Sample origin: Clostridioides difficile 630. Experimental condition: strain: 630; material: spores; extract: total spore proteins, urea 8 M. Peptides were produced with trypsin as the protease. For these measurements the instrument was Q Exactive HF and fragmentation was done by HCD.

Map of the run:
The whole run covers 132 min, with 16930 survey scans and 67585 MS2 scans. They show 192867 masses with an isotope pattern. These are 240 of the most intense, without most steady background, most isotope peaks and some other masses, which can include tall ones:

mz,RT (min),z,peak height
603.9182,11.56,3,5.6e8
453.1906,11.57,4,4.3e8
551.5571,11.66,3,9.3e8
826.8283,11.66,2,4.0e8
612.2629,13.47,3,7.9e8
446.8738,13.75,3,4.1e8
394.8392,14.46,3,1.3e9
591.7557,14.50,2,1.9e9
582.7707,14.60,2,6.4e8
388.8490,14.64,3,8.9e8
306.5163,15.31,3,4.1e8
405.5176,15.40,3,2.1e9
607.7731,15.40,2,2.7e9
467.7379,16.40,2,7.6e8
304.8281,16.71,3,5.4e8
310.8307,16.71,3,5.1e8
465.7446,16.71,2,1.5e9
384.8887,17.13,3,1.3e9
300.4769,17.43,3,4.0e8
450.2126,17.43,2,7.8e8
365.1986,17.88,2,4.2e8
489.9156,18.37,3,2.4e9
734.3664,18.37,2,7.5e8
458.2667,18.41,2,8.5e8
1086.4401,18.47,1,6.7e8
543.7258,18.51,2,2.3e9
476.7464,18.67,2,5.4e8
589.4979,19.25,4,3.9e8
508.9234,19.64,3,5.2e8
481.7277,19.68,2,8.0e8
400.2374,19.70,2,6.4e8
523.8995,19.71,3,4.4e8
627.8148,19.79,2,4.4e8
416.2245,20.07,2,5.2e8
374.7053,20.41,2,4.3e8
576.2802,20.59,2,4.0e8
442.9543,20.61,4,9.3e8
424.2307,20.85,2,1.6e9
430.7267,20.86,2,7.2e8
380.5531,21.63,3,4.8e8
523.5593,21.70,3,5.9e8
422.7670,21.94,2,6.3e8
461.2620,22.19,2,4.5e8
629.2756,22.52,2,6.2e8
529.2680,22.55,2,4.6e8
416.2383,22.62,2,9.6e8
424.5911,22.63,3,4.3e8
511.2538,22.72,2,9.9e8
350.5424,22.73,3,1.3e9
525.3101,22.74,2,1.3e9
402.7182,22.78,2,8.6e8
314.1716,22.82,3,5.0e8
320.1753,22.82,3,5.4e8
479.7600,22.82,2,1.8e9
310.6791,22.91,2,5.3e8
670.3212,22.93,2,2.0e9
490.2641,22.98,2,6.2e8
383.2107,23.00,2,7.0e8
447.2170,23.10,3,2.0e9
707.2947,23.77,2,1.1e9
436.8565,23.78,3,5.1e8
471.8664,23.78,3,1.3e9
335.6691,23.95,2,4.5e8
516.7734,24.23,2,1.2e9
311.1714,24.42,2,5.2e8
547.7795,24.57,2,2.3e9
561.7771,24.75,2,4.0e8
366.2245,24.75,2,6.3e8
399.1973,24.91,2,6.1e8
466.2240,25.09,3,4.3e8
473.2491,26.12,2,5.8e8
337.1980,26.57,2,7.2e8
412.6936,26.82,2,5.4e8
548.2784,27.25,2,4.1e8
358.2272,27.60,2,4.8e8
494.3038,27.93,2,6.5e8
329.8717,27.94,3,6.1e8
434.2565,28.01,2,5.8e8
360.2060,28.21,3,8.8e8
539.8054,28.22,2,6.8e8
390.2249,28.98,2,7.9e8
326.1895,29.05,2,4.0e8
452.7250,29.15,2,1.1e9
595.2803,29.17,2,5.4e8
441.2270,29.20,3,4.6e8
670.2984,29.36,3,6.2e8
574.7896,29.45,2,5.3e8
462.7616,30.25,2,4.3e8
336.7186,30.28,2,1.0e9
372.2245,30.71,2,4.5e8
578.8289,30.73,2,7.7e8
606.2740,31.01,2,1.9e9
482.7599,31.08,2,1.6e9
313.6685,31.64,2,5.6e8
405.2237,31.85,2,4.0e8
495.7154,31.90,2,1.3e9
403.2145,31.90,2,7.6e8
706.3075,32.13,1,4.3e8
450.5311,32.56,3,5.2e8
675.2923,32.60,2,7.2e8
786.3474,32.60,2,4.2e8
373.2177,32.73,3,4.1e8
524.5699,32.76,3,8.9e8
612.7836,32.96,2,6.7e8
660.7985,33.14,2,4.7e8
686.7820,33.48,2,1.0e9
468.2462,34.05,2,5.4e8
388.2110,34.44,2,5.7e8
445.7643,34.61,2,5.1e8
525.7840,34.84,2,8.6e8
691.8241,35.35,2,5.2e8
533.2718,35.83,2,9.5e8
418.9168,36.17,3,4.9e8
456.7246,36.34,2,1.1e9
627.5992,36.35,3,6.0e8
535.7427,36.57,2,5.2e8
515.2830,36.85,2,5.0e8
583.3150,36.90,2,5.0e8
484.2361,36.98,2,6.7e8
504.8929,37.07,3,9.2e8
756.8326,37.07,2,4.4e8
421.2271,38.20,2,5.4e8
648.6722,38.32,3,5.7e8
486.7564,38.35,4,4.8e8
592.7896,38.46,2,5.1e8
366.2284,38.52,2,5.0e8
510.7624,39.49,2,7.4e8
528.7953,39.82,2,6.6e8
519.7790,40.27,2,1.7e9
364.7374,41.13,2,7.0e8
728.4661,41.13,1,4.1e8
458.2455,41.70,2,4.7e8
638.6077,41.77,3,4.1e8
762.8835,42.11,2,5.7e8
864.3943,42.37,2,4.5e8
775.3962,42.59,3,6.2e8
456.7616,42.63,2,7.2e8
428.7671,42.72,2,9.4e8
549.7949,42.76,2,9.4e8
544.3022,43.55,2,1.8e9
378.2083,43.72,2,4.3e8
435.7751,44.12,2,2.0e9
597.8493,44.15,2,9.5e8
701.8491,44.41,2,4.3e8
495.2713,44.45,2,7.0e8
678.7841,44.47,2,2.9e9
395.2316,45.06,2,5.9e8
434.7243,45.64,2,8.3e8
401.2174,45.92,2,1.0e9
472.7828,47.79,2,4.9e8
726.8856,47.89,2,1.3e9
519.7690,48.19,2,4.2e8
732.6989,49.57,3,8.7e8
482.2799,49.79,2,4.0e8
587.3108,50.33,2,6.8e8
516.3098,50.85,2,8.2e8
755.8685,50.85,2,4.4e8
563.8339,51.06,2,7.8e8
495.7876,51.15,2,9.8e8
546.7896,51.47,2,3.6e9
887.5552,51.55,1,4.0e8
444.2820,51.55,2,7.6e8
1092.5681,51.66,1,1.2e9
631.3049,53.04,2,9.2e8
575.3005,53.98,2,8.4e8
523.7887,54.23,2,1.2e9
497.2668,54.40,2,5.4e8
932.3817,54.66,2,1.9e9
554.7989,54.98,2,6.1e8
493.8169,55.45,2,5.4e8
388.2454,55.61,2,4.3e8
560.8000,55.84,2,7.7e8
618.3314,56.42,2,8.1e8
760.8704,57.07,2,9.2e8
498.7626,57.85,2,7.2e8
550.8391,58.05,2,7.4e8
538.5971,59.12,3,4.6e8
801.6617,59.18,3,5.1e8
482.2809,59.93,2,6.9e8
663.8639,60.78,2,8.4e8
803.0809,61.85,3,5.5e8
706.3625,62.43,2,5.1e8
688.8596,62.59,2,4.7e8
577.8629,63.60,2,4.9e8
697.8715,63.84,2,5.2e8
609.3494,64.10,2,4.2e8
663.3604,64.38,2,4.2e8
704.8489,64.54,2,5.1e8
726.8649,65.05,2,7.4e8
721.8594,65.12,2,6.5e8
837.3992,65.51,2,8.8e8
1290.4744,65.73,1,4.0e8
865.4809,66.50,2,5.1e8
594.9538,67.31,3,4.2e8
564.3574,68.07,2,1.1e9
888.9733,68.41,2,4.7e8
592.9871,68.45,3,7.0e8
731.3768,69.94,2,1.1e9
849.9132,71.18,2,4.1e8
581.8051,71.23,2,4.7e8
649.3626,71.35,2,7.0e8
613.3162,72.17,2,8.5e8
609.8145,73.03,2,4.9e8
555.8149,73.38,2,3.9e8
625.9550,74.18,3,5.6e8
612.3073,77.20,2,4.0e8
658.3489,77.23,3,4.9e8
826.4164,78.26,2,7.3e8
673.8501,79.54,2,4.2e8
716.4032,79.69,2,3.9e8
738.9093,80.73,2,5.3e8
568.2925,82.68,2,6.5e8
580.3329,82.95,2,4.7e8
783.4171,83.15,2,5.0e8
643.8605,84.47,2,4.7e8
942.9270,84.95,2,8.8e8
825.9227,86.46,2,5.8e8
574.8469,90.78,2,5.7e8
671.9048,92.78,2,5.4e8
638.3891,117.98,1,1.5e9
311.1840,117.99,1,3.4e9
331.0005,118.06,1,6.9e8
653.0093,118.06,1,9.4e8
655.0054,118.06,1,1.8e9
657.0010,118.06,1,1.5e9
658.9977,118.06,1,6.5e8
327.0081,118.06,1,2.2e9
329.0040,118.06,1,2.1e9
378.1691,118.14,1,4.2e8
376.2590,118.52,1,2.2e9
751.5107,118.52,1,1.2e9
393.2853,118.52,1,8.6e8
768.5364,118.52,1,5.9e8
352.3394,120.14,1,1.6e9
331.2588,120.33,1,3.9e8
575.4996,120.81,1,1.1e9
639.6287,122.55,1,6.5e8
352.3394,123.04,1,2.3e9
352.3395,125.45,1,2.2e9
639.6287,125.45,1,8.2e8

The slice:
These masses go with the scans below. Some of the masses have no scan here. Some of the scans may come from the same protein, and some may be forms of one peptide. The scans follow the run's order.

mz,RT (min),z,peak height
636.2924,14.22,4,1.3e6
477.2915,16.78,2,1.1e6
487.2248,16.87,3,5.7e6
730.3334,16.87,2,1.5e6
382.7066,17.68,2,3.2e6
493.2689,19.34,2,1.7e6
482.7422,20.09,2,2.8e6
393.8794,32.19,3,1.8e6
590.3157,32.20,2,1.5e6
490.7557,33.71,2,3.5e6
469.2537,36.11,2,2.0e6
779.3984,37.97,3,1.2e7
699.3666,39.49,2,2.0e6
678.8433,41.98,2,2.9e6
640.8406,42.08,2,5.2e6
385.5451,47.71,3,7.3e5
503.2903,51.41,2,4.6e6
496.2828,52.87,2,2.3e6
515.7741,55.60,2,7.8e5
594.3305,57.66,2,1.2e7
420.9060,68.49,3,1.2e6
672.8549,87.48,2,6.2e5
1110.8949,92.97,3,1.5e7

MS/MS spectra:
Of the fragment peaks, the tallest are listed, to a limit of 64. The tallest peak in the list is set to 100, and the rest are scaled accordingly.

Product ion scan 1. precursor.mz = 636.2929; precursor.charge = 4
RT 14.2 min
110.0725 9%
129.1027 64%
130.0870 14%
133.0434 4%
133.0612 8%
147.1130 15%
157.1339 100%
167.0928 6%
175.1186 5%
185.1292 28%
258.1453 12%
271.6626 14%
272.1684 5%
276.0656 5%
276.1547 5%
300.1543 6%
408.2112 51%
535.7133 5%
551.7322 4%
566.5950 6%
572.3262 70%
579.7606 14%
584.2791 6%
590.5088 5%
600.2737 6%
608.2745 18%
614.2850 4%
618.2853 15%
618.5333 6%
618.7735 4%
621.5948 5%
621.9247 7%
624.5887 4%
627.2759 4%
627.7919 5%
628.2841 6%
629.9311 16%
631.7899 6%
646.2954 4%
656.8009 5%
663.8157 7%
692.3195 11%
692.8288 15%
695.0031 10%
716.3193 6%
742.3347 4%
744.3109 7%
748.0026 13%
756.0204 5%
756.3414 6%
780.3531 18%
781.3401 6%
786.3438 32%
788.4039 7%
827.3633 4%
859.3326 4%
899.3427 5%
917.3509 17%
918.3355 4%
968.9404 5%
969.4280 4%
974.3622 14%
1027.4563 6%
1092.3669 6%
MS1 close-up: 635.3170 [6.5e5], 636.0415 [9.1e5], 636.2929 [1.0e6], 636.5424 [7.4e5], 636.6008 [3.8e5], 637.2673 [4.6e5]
Marked peaks: -
Best candidate: not identified

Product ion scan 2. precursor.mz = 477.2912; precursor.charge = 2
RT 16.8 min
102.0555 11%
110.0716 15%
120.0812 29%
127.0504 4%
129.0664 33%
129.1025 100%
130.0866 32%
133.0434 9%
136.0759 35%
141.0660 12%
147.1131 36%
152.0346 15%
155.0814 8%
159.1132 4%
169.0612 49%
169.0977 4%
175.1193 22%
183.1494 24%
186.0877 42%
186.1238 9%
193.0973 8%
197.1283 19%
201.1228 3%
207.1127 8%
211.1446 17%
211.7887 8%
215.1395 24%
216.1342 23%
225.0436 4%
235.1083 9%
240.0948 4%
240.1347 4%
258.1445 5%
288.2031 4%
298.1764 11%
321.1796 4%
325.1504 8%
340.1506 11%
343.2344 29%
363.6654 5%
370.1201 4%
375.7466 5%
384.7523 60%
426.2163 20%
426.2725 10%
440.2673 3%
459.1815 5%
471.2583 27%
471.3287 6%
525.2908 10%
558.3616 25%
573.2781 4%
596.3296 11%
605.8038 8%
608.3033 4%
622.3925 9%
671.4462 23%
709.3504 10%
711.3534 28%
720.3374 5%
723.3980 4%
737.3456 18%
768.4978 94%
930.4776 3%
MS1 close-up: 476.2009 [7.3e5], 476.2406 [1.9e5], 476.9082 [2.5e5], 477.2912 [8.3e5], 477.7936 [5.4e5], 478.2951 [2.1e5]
Marked peaks:
y1 +K: 147.1131
y3 +PV: 343.2344
y4 +K: 471.3287
y5 +S: 558.3616
y6 +L: 671.4462
y7 +P: 768.4978
y7++: 384.7523
b2 +GQ: 186.0877
y1-H2O: 129.1025
y1-NH3: 130.0866
y7-H2O++: 375.7466
y8-NH3++: 440.2673
b2-NH3: 169.0612
internal PLS: 298.1764
internal PLSK: 426.2725
internal PLSKPV: 622.3925
Best candidate: GQPLSKPVK
Estimated probability: 99%
From: Acd (acd, Q5S4P9)

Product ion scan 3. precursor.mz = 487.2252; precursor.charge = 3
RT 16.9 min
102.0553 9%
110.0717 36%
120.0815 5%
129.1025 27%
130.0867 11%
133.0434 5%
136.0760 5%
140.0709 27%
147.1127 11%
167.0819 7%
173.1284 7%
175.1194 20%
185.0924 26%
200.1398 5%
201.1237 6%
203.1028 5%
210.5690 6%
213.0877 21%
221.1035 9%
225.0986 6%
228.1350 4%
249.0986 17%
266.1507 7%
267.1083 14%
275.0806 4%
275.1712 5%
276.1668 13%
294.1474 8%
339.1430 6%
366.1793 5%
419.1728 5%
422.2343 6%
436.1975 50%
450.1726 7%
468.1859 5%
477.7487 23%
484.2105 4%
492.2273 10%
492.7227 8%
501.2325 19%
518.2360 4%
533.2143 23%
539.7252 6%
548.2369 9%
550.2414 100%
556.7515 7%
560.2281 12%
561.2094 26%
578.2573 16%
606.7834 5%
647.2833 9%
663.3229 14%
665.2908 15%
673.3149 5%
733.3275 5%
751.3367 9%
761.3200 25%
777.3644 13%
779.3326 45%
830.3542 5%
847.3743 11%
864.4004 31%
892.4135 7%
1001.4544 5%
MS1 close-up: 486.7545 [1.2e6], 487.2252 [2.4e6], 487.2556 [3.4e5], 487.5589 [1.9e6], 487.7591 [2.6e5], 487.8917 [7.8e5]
Marked peaks:
y1 +R: 175.1194
y2 +T: 276.1668
y3 +C(cam): 436.1975
y4 +N: 550.2414
y5 +I: 663.3229
y6 +N: 777.3644
y7 +S: 864.4004
y8 +H: 1001.4544
y8++: 501.2325
y3-NH3: 419.1728
y4-NH3: 533.2143
y4-NH3++: 267.1083
y7-NH3: 847.3743
y8-H2O++: 492.2273
y8-NH3++: 492.7227
y9-H2O++: 556.7515
b2-H2O: 213.0877
b5-H2O: 578.2573
b6-H2O: 665.2908
b7-H2O: 779.3326
b8-H2O: 892.4135
a1: 102.0553
a2: 203.1028
internal TV-CO: 173.1284
internal NI-CO: 200.1398
internal TV: 201.1237
internal HS: 225.0986
internal NI: 228.1350
internal NC(cam): 275.0806
internal HSN: 339.1430
internal VEH: 366.1793
internal EHSN: 468.1859
immonium H: 110.0717
immonium C(cam): 133.0434
Best candidate: ETVEHSNINC(cam)TR
Estimated probability: 99%
From: Glycoside hydrolase, family 4 (CD630_25090, Q182J3)

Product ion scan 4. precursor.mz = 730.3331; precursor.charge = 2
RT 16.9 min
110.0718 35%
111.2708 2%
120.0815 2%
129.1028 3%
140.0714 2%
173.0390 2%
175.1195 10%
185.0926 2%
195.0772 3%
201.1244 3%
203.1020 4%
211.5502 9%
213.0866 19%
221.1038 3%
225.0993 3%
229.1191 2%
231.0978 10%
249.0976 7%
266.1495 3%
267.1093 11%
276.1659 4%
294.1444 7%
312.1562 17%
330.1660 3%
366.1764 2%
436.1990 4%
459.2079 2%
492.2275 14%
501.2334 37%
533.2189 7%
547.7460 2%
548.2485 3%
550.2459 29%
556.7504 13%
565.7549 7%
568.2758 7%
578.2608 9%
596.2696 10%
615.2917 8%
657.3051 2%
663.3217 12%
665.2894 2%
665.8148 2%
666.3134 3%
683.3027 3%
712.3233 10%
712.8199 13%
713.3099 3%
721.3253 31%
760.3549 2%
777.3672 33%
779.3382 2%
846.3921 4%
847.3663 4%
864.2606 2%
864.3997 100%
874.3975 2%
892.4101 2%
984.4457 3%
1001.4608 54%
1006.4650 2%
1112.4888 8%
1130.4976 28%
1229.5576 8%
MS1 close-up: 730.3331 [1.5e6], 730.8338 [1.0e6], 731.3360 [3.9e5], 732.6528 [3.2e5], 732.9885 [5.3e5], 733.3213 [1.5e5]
Same neutral mass as scan 3, in a different charge state and at about the same time. Shared peaks include that scan's y2, y3, y4, y5, y6, y7, y8 and y8++.
Marked peaks:
y1 +R: 175.1195
y2 +T: 276.1659
y3 +C(cam): 436.1990
y4 +N: 550.2459
y5 +I: 663.3217
y6 +N: 777.3672
y7 +S: 864.3997
y8 +H: 1001.4608
y8++: 501.2334
y9 +E: 1130.4976
y9++: 565.7549
y10 +V: 1229.5576
y10++: 615.2917
y11++ +T: 665.8148
b2 +ET: 231.0978
b3 +V: 330.1660
b4 +E: 459.2079
b5 +H: 596.2696
b6 +S: 683.3027
y4-NH3: 533.2189
y6-NH3: 760.3549
y7-H2O: 846.3921
y7-NH3: 847.3663
y8-NH3: 984.4457
y8-H2O++: 492.2275
y9-H2O: 1112.4888
y9-H2O++: 556.7504
y11-NH3++: 657.3051
b2-H2O: 213.0866
b3-H2O: 312.1562
b5-H2O: 578.2608
b6-H2O: 665.2894
b7-H2O: 779.3382
b8-H2O: 892.4101
b9-H2O: 1006.4650
a2: 203.1020
a5: 568.2758
parent-H2O++: 721.3253
internal TV: 201.1244
internal HS: 225.0993
internal VE: 229.1191
internal EH-H2O: 249.0976
internal EH: 267.1093
internal VEH: 366.1764
immonium H: 110.0718
Best candidate: ETVEHSNINC(cam)TR
Estimated probability: 99%
From: Glycoside hydrolase, family 4 (CD630_25090, Q182J3)

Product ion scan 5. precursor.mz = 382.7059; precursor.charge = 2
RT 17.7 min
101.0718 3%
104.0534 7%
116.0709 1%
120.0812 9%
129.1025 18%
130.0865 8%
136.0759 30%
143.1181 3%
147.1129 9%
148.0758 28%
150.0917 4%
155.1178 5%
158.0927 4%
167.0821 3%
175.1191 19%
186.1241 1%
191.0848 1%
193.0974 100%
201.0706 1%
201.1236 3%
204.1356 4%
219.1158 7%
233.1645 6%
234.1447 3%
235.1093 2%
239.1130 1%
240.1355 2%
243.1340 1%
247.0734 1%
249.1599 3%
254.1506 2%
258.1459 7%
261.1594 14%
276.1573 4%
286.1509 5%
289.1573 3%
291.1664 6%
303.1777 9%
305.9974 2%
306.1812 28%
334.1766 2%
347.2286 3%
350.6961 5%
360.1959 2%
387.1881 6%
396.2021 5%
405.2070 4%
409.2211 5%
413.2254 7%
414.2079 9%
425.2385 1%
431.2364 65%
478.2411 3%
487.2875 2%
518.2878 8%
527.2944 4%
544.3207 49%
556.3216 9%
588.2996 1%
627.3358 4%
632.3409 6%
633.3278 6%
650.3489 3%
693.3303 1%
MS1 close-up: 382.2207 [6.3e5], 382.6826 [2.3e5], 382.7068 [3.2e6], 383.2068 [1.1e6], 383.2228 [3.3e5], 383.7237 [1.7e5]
Marked peaks:
y1 +R: 175.1191
y2 +Q: 303.1777
y3 +G: 360.1959
b2 +FL: 261.1594
b4 +SG: 405.2070
y1-NH3: 158.0927
y2-NH3: 286.1509
a2: 233.1645
immonium Q: 101.0718
immonium F: 120.0812
Best candidate: FLSGGQR
Estimated probability: 90%
From: ABC-type transport system, sugar-family ATP-binding protein (CD630_08740, Q18A68)

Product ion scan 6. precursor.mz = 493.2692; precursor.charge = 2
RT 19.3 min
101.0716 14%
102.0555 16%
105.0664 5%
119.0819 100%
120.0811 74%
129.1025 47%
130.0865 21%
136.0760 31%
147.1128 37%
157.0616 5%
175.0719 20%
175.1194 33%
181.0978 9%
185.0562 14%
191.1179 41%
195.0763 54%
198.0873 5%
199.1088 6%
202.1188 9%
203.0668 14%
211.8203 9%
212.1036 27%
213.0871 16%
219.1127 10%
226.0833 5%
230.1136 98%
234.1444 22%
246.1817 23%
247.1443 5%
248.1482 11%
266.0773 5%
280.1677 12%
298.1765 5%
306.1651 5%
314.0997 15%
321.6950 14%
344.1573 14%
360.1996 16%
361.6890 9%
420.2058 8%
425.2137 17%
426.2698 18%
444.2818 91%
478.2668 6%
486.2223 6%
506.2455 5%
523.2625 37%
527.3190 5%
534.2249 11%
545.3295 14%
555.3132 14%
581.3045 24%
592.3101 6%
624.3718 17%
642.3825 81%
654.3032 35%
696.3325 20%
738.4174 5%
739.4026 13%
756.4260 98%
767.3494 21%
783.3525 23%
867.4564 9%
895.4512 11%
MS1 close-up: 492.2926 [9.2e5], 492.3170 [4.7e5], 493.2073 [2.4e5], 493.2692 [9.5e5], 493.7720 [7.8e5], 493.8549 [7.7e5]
Marked peaks:
y1 +K: 147.1128
y2 +V: 246.1817
y4 +PT: 444.2818
y5 +T: 545.3295
y6 +P: 642.3825
y6++: 321.6950
y7 +N: 756.4260
b2 +TQ: 230.1136
b3 +N: 344.1573
y1-H2O: 129.1025
y1-NH3: 130.0865
y4-H2O: 426.2698
y5-H2O: 527.3190
y6-H2O: 624.3718
y7-H2O: 738.4174
y7-NH3: 739.4026
y8-NH3: 867.4564
b2-H2O: 212.1036
b2-NH3: 213.0871
a2: 202.1188
internal PT-H2O: 181.0978
internal PT: 199.1088
internal PTV-H2O: 280.1677
internal PTV: 298.1765
immonium Q: 101.0716
Best candidate: TQNPTPTVK
Estimated probability: 99%
From: Transglutaminase-like domain-containing protein (CD630_11560, Q18B20)

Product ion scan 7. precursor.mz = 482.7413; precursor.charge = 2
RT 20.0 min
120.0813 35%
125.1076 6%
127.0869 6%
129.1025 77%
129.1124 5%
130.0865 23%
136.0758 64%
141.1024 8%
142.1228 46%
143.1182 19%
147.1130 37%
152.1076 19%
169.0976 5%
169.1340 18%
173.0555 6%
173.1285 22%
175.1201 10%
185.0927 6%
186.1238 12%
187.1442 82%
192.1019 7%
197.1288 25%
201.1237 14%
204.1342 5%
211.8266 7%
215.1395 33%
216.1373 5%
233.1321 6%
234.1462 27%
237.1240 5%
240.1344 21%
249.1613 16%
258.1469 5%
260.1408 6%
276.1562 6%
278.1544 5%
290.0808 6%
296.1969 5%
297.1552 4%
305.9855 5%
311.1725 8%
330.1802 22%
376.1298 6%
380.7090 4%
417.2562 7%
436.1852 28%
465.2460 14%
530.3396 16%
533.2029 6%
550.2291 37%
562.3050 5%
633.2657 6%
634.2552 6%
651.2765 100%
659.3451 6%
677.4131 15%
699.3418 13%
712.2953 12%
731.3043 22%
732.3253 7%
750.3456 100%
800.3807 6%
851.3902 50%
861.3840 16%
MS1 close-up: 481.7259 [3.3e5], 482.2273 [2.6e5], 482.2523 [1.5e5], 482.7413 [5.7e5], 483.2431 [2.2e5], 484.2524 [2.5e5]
Marked peaks:
y1 +K: 147.1130
y2 +E: 276.1562
y3 +C(cam): 436.1852
y4 +N: 550.2291
y5 +T: 651.2765
y6 +V: 750.3456
y7 +T: 851.3902
b2 +LT: 215.1395
y1-H2O: 129.1025
y1-NH3: 130.0865
y2-H2O: 258.1469
y4-NH3: 533.2029
y5-H2O: 633.2657
y5-NH3: 634.2552
b2-H2O: 197.1288
b3-H2O: 296.1969
a2: 187.1442
internal TV-CO: 173.1285
internal TV: 201.1237
internal C(cam)E: 290.0808
internal TNC(cam): 376.1298
Best candidate: LTVTNC(cam)EK
Estimated probability: 99%
From: Glycoside hydrolase, family 4 (CD630_25090, Q182J3)

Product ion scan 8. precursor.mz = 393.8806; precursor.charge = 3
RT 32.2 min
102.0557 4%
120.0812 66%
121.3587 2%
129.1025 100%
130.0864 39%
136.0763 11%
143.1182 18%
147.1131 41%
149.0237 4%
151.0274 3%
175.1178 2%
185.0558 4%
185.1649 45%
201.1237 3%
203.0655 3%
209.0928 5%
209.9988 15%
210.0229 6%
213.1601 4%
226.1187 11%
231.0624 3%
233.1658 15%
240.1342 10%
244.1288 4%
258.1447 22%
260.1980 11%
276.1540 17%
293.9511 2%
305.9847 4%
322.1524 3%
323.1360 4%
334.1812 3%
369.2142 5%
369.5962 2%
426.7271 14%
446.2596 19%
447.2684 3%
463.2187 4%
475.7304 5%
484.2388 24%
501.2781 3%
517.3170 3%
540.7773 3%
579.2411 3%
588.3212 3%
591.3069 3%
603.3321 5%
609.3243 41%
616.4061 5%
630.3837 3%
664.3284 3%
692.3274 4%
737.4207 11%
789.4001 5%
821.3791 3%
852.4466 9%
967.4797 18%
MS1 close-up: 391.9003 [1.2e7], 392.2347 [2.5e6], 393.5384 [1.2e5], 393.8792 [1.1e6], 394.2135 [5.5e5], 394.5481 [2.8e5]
Marked peaks:
y1 +K: 147.1131
y6: 737.4207
y6++: 369.2142
y7 +D: 852.4466
y7++: 426.7271
y8 +D: 967.4797
y8++: 484.2388
b2 +VI: 213.1601
y1-H2O: 129.1025
y1-NH3: 130.0864
y2-NH3: 201.1237
y8-NH3++: 475.7304
a2: 185.1649
immonium E: 102.0557
immonium Y: 136.0763
Best candidate: VIDDVEKYAK
Estimated probability: 99%
From: Glycoside hydrolase, family 4 (CD630_25090, Q182J3)

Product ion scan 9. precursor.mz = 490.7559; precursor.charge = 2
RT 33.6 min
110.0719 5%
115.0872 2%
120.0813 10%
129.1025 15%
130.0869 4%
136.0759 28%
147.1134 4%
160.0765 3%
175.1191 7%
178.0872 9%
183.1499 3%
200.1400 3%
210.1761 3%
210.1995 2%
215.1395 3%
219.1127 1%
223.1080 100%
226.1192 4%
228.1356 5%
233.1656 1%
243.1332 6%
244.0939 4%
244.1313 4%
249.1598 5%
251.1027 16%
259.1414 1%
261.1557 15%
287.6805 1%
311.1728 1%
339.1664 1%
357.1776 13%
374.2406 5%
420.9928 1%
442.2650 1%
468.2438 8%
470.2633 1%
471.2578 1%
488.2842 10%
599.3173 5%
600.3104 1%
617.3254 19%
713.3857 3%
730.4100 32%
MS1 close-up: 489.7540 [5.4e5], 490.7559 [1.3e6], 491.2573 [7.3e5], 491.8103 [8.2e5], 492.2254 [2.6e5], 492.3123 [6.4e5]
Marked peaks:
y1 +K: 147.1134
y2 +N: 261.1557
y3 +L: 374.2406
y4 +N: 488.2842
y5 +E: 617.3254
y6 +I: 730.4100
b2 +SY: 251.1027
y1-H2O: 129.1025
y1-NH3: 130.0869
y2-NH3: 244.1313
y4-NH3: 471.2578
y5-H2O: 599.3173
y6-NH3: 713.3857
a2: 223.1080
internal NL-CO: 200.1400
internal IE-CO: 215.1395
internal NL: 228.1356
internal IE: 243.1332
internal EN: 244.0939
internal IEN-H2O: 339.1664
internal IEN: 357.1776
internal IENL: 470.2633
immonium Y: 136.0759
Best candidate: SYIENLNK
Estimated probability: 99%
From: Glycoside hydrolase, family 4 (CD630_25090, Q182J3)

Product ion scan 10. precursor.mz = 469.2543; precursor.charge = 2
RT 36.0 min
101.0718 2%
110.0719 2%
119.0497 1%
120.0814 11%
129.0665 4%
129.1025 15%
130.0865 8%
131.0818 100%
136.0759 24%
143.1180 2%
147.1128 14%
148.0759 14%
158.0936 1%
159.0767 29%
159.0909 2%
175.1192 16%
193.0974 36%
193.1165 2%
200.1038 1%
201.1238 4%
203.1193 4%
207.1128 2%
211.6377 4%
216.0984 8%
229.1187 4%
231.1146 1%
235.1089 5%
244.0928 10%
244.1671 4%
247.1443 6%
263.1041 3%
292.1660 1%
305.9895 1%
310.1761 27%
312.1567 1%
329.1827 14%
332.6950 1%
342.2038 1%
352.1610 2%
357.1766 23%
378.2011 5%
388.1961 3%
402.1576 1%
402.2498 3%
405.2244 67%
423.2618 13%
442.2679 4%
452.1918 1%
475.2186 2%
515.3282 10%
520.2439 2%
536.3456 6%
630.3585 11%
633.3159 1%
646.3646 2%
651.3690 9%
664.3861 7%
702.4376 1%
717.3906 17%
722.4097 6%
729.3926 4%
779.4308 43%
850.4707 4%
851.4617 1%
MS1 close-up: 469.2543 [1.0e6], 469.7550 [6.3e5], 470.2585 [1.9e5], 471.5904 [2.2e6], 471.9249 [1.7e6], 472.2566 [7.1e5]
Marked peaks:
y1 +K: 147.1128
y2 +Y: 310.1761
y3 +I: 423.2618
y4 +I: 536.3456
y5 +D: 651.3690
y6 +A: 722.4097
y7 +G: 779.4308
y8 +A: 850.4707
b2 +SA: 159.0767
b3 +G: 216.0984
b5 +AD: 402.1576
y1-H2O: 129.1025
y1-NH3: 130.0865
y2-H2O: 292.1660
a2: 131.0818
internal AG-CO: 101.0718
internal AG: 129.0665
internal AGA: 200.1038
internal DI-CO: 201.1238
internal DI: 229.1187
internal GAD: 244.0928
internal DII: 342.2038
internal GADI: 357.1766
immonium Y: 136.0759
Best candidate: SAGADIIYK
Estimated probability: 99%
From: Transglutaminase-like domain-containing protein (CD630_11560, Q18B20)

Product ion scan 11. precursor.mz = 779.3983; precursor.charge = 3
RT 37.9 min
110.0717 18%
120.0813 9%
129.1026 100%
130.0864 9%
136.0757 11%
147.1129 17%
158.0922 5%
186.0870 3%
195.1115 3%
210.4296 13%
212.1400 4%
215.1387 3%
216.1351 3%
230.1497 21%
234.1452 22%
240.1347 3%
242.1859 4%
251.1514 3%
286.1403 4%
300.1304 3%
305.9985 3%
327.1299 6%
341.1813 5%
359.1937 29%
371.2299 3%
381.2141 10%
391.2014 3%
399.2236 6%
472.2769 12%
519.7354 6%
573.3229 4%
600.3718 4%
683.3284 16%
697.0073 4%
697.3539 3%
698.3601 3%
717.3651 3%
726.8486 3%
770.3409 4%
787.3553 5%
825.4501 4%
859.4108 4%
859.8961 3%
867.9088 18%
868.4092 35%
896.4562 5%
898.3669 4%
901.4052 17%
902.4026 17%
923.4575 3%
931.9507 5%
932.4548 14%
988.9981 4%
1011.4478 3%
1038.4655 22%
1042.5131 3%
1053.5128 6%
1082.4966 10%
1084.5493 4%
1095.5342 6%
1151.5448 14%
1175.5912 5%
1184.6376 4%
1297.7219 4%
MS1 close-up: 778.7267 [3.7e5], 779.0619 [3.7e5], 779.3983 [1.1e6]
Marked peaks: -
Best candidate: none found

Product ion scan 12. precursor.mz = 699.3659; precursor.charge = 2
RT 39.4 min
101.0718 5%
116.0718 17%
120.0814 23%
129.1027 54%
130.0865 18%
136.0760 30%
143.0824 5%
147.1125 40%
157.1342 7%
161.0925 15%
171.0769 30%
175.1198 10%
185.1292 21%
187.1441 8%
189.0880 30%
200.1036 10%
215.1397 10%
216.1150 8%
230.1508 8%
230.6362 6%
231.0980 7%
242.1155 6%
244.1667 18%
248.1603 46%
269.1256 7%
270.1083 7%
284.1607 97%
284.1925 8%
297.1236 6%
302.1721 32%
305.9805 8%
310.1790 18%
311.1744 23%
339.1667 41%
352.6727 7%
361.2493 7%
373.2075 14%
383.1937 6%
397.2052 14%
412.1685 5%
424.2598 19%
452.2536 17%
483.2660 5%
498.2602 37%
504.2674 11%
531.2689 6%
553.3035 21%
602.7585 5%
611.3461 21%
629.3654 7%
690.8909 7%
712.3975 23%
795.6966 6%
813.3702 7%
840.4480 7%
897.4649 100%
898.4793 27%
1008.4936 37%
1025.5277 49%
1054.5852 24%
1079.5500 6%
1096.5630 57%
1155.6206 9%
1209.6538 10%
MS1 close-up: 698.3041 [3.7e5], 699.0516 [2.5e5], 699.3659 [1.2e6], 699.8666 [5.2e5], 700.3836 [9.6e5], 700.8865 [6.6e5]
Marked peaks:
y1 +K: 147.1125
y2 +Y: 310.1790
y3 +S: 397.2052
y4 +T: 498.2602
y5 +L: 611.3461
y6 +T: 712.3975
y7 +Q: 840.4480
y8 +G: 897.4649
y9 +Q: 1025.5277
y10 +A: 1096.5630
y11 +L: 1209.6538
b2 +ST: 189.0880
b3 +L: 302.1721
b4 +A: 373.2075
y1-H2O: 129.1027
y1-NH3: 130.0865
y9-NH3: 1008.4936
y9-H2O++: 504.2674
y10-NH3: 1079.5500
b2-H2O: 171.0769
b3-H2O: 284.1607
a2: 161.0925
internal LA-CO: 157.1342
internal LA: 185.1292
internal TL-CO: 187.1441
internal AQ: 200.1036
internal TL: 215.1397
immonium Q: 101.0718
immonium Y: 136.0760
Best candidate: STLAQGQTLTSYK
Estimated probability: 99%
From: Acd (acd, Q5S4P9)

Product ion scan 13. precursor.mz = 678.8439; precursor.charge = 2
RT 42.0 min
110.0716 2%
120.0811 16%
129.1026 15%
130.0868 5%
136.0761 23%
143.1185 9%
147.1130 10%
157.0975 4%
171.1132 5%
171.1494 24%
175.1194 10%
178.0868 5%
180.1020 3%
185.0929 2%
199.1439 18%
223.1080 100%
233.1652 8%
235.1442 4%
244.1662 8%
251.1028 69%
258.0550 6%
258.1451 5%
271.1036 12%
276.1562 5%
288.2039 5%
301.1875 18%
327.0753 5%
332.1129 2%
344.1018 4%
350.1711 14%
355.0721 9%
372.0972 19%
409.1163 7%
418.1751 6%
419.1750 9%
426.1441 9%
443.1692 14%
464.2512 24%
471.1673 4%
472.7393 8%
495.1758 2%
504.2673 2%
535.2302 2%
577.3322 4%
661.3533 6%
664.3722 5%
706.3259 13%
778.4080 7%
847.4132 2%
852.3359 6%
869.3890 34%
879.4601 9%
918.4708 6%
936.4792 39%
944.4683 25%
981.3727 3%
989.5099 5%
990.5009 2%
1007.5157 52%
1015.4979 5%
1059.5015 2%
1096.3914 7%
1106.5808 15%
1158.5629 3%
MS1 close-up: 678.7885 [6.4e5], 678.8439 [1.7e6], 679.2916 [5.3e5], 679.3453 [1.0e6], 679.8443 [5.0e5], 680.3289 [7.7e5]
Marked peaks:
y1 +K: 147.1130
y2 +P: 244.1662
y3 +G: 301.1875
y4 +Y: 464.2512
y5 +I: 577.3322
y6 +S: 664.3722
y7 +N: 778.4080
y8 +T: 879.4601
y9 +G: 936.4792
y10 +A: 1007.5157
y10++: 504.2673
y11 +V: 1106.5808
b2 +SY: 251.1028
b3 +V: 350.1711
y1-H2O: 129.1026
y1-NH3: 130.0868
y9-H2O: 918.4708
y10-H2O: 989.5099
a2: 223.1080
internal VA-CO: 143.1185
internal VA: 171.1132
immonium Y: 136.0761
Best candidate: SYVAGTNSIYGPK
Estimated probability: 99%
From: Transglutaminase-like domain-containing protein (CD630_11560, Q18B20)

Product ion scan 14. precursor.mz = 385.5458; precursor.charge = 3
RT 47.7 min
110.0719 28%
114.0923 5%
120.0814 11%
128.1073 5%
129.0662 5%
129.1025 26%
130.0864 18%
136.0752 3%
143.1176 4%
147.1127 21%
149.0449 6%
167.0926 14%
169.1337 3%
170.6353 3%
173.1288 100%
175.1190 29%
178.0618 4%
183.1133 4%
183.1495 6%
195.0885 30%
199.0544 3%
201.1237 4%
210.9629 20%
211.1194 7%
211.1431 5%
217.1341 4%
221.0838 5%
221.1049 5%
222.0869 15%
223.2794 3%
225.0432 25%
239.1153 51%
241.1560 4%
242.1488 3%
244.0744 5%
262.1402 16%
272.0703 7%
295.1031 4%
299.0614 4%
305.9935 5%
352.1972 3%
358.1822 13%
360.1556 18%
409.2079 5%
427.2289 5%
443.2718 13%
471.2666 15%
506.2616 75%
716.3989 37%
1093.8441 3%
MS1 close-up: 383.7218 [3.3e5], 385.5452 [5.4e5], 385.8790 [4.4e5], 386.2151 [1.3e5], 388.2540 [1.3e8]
Marked peaks:
y1 +K: 147.1127
y2 +D: 262.1402
y3 +F: 409.2079
y4 +P: 506.2616
y6 +PL: 716.3989
y7++ +H: 427.2289
b2 +SL: 201.1237
y1-H2O: 129.1025
y1-NH3: 130.0864
b2-H2O: 183.1133
a2: 173.1288
internal PL-CO: 183.1495
internal TH-CO: 211.1194
internal PL: 211.1431
internal TH-H2O: 221.1049
internal TH: 239.1153
internal LTH: 352.1972
internal PFD: 360.1556
immonium H: 110.0719
immonium F: 120.0814
Best candidate: SLTHPLPFDK
Estimated probability: 98%
From: Transglutaminase-like domain-containing protein (CD630_11560, Q18B20)

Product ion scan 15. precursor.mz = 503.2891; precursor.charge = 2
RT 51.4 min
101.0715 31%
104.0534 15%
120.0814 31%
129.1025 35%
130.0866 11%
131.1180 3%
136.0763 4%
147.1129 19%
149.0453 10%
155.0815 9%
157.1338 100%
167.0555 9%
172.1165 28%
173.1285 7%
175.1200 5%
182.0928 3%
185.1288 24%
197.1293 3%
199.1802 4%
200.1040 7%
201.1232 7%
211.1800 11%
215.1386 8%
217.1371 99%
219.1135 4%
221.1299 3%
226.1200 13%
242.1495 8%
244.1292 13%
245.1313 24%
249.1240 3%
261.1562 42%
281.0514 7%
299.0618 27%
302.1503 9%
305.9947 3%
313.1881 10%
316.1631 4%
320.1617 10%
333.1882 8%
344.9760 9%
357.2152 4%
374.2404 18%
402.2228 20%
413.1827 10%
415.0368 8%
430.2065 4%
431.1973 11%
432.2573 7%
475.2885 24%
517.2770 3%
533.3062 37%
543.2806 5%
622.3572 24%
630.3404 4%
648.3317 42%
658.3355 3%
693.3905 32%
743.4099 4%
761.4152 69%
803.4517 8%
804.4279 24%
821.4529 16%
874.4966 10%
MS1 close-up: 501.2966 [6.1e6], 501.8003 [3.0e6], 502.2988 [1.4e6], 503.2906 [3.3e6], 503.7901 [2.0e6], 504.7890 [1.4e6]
Marked peaks:
y1 +K: 147.1129
y2 +N: 261.1562
y3 +L: 374.2404
y4 +T: 475.2885
y5 +F: 622.3572
y6 +A: 693.3905
y7 +Q: 821.4529
b2 +AL: 185.1288
b3 +Q: 313.1881
y1-H2O: 129.1025
y1-NH3: 130.0866
y2-NH3: 244.1292
y3-NH3: 357.2152
y7-NH3: 804.4279
y7-H2O++: 402.2228
a2: 157.1338
internal AFT-H2O: 302.1503
internal AFT: 320.1617
immonium Q: 101.0715
immonium F: 120.0814
Best candidate: ALQAFTLNK
Estimated probability: 99%
From: Glycoside hydrolase, family 4 (CD630_25090, Q182J3)

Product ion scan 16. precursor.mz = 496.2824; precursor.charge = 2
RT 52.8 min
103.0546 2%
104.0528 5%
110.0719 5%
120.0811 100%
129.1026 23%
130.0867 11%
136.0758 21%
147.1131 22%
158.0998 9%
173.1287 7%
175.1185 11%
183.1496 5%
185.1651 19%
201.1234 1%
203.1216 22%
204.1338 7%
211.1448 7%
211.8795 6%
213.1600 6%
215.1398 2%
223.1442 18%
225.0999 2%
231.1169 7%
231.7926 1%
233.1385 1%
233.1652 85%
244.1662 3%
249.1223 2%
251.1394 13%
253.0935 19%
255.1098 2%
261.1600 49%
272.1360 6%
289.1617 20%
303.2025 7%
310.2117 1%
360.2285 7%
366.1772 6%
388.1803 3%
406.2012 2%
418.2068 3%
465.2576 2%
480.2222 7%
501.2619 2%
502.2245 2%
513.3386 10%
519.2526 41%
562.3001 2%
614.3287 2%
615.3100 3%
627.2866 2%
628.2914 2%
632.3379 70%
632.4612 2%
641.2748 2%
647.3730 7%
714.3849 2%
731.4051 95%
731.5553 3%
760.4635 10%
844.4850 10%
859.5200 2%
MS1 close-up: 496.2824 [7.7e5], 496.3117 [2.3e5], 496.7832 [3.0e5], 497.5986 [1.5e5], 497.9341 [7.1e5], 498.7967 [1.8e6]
Marked peaks:
y1 +R: 175.1185
y2 +N: 289.1617
y3 +E: 418.2068
y4 +T: 519.2526
y5 +I: 632.3379
y6 +V: 731.4051
y7 +L: 844.4850
b2 +FL: 261.1600
b3 +V: 360.2285
y2-NH3: 272.1360
y4-NH3: 502.2245
y5-H2O: 614.3287
y5-NH3: 615.3100
y6-NH3: 714.3849
a2: 233.1652
internal LV-CO: 185.1651
internal LV: 213.1600
internal IT: 215.1398
immonium F: 120.0811
Best candidate: FLVITENR
Estimated probability: 99%
From: Glycoside hydrolase, family 4 (CD630_25090, Q182J3)

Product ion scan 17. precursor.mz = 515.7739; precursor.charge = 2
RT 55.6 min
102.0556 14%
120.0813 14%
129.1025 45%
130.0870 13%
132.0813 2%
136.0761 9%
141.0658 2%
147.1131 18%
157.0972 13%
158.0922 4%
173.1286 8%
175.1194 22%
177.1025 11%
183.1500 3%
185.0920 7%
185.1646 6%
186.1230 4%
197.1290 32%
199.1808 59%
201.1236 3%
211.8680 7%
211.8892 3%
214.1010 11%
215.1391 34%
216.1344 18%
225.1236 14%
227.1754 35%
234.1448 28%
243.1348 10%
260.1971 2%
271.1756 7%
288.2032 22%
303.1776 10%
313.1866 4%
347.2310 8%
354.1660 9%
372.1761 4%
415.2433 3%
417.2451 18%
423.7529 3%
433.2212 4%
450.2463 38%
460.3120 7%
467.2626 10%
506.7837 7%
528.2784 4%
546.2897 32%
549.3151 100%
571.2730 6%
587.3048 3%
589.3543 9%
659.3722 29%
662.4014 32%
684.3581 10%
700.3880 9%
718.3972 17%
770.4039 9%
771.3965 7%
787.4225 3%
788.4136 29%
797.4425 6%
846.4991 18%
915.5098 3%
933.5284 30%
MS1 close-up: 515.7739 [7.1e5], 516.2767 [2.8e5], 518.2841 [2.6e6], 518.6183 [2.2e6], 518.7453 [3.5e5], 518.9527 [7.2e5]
Marked peaks:
y1 +R: 175.1194
y2 +I: 288.2032
y3 +E: 417.2451
y4 +E: 546.2897
y5 +L: 659.3722
y6 +E: 788.4136
b2 +EL: 243.1348
b3 +E: 372.1761
y1-NH3: 158.0922
y2-NH3: 271.1756
y4-H2O: 528.2784
y6-H2O: 770.4039
y6-NH3: 771.3965
b2-H2O: 225.1236
b3-H2O: 354.1660
a1: 102.0556
a2: 215.1391
Best candidate: ELELEEIR
Estimated probability: 99%
From: Glycoside hydrolase, family 4 (CD630_25090, Q182J3)

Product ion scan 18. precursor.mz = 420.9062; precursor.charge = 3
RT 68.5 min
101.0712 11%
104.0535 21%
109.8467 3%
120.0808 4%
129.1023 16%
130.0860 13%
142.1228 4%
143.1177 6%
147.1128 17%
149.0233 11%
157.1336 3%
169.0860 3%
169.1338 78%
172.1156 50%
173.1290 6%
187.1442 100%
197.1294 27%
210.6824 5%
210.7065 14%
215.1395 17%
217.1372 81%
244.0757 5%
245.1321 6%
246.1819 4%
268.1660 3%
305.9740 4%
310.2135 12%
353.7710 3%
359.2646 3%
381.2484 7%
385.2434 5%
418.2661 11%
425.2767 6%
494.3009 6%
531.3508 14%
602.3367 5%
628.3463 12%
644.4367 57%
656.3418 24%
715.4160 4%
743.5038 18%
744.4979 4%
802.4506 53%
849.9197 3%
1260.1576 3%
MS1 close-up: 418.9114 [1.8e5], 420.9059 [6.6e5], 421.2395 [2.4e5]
Marked peaks: -
Best candidate: none found

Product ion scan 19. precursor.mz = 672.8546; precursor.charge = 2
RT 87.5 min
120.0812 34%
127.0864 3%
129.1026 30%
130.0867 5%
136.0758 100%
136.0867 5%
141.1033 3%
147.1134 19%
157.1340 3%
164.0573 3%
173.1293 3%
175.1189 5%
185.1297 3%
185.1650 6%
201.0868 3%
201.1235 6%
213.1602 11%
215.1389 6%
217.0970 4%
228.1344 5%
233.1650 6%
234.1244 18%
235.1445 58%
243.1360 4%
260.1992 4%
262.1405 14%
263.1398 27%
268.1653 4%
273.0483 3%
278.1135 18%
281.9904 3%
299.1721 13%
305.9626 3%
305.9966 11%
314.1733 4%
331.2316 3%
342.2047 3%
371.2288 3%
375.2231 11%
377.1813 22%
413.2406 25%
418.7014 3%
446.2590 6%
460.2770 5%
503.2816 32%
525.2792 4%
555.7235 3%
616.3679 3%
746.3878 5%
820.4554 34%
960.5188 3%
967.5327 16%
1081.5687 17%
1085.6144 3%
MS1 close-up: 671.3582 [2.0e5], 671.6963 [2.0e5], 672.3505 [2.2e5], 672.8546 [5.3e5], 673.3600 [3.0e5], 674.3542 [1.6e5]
Marked peaks:
y1 +K: 147.1134
y2 +D: 262.1405
y3 +I: 375.2231
y4 +A: 446.2590
y5 +G: 503.2816
y6 +I: 616.3679
y8 +FG: 820.4554
y9 +F: 967.5327
y10 +N: 1081.5687
b2 +VY: 263.1398
b3 +N: 377.1813
y1-H2O: 129.1026
y1-NH3: 130.0867
a2: 235.1445
internal AI-CO: 157.1340
internal AI: 185.1297
internal GIG: 228.1344
internal YN: 278.1135
internal GIGA: 299.1721
immonium F: 120.0812
immonium Y: 136.0758
Best candidate: VYNFFGIGAIDK at M+1
Estimated probability: 99%
From: Acd (acd, Q5S4P9)

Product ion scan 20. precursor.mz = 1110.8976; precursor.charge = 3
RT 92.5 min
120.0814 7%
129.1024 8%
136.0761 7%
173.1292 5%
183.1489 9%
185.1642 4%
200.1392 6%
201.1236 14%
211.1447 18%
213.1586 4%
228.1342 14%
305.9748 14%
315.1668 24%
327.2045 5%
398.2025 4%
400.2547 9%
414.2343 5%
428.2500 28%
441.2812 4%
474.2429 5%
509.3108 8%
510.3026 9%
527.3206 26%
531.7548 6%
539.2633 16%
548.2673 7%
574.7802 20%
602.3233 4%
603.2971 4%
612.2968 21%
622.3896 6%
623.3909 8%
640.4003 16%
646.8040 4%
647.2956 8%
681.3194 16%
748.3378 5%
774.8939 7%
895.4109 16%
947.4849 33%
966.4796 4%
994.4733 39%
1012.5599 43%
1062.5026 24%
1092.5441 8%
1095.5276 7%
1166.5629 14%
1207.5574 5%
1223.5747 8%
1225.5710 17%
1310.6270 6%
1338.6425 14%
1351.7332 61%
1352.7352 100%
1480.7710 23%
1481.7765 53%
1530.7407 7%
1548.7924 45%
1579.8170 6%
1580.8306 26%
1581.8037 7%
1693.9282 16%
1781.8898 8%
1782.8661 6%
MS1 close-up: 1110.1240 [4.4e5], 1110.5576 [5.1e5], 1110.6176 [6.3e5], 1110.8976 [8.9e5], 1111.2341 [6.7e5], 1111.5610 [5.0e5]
Marked peaks: -
Best candidate: not identified

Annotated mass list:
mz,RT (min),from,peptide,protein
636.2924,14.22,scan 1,unknown,-
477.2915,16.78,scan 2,GQPLSKPVK,acd
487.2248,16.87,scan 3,ETVEHSNINC(cam)TR,"Glycoside hydrolase, family 4 (Q182J3)"
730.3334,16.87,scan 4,ETVEHSNINC(cam)TR,"Glycoside hydrolase, family 4 (Q182J3)"
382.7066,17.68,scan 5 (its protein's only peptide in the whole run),FLSGGQR,"ABC-type transport system, sugar-family ATP-binding protein (Q18A68) (rests on one peptide)"
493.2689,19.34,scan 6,TQNPTPTVK,Transglutaminase-like domain-containing protein (Q18B20)
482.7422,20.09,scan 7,LTVTNC(cam)EK,"Glycoside hydrolase, family 4 (Q182J3)"
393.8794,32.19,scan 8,VIDDVEKYAK,"Glycoside hydrolase, family 4 (Q182J3)"
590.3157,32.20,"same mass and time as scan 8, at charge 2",VIDDVEKYAK,"Glycoside hydrolase, family 4 (Q182J3)"
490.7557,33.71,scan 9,SYIENLNK,"Glycoside hydrolase, family 4 (Q182J3)"
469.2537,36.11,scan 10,SAGADIIYK,Transglutaminase-like domain-containing protein (Q18B20)
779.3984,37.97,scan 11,unknown,-
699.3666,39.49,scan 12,STLAQGQTLTSYK,acd
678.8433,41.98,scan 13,SYVAGTNSIYGPK,Transglutaminase-like domain-containing protein (Q18B20)
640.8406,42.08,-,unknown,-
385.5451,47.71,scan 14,SLTHPLPFDK,Transglutaminase-like domain-containing protein (Q18B20)
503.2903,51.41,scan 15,ALQAFTLNK,"Glycoside hydrolase, family 4 (Q182J3)"
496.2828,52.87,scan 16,FLVITENR,"Glycoside hydrolase, family 4 (Q182J3)"
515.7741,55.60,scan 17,ELELEEIR,"Glycoside hydrolase, family 4 (Q182J3)"
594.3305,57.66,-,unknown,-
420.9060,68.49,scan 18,unknown,-
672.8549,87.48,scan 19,VYNFFGIGAIDK at M+1,acd
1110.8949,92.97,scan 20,unknown,-

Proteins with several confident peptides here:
- Scans 2, 12 and 19: 3 peptides of Acd (acd, Q5S4P9). These scans cover residues 481-514 of its 607 residues.
- Scans 3, 4, 7, 8, 9, 15, 16 and 17: 7 peptides of Glycoside hydrolase, family 4 (CD630_25090, Q182J3). These scans cover residues 26-33, 63-70, 127-136, 231-238, 282-293, 347-354 and 415-423 of its 450 residues.
- Scans 6, 10, 13 and 14: 4 peptides of Transglutaminase-like domain-containing protein (CD630_11560, Q18B20). These scans cover residues 41-53, 169-187 and 199-207 of its 360 residues.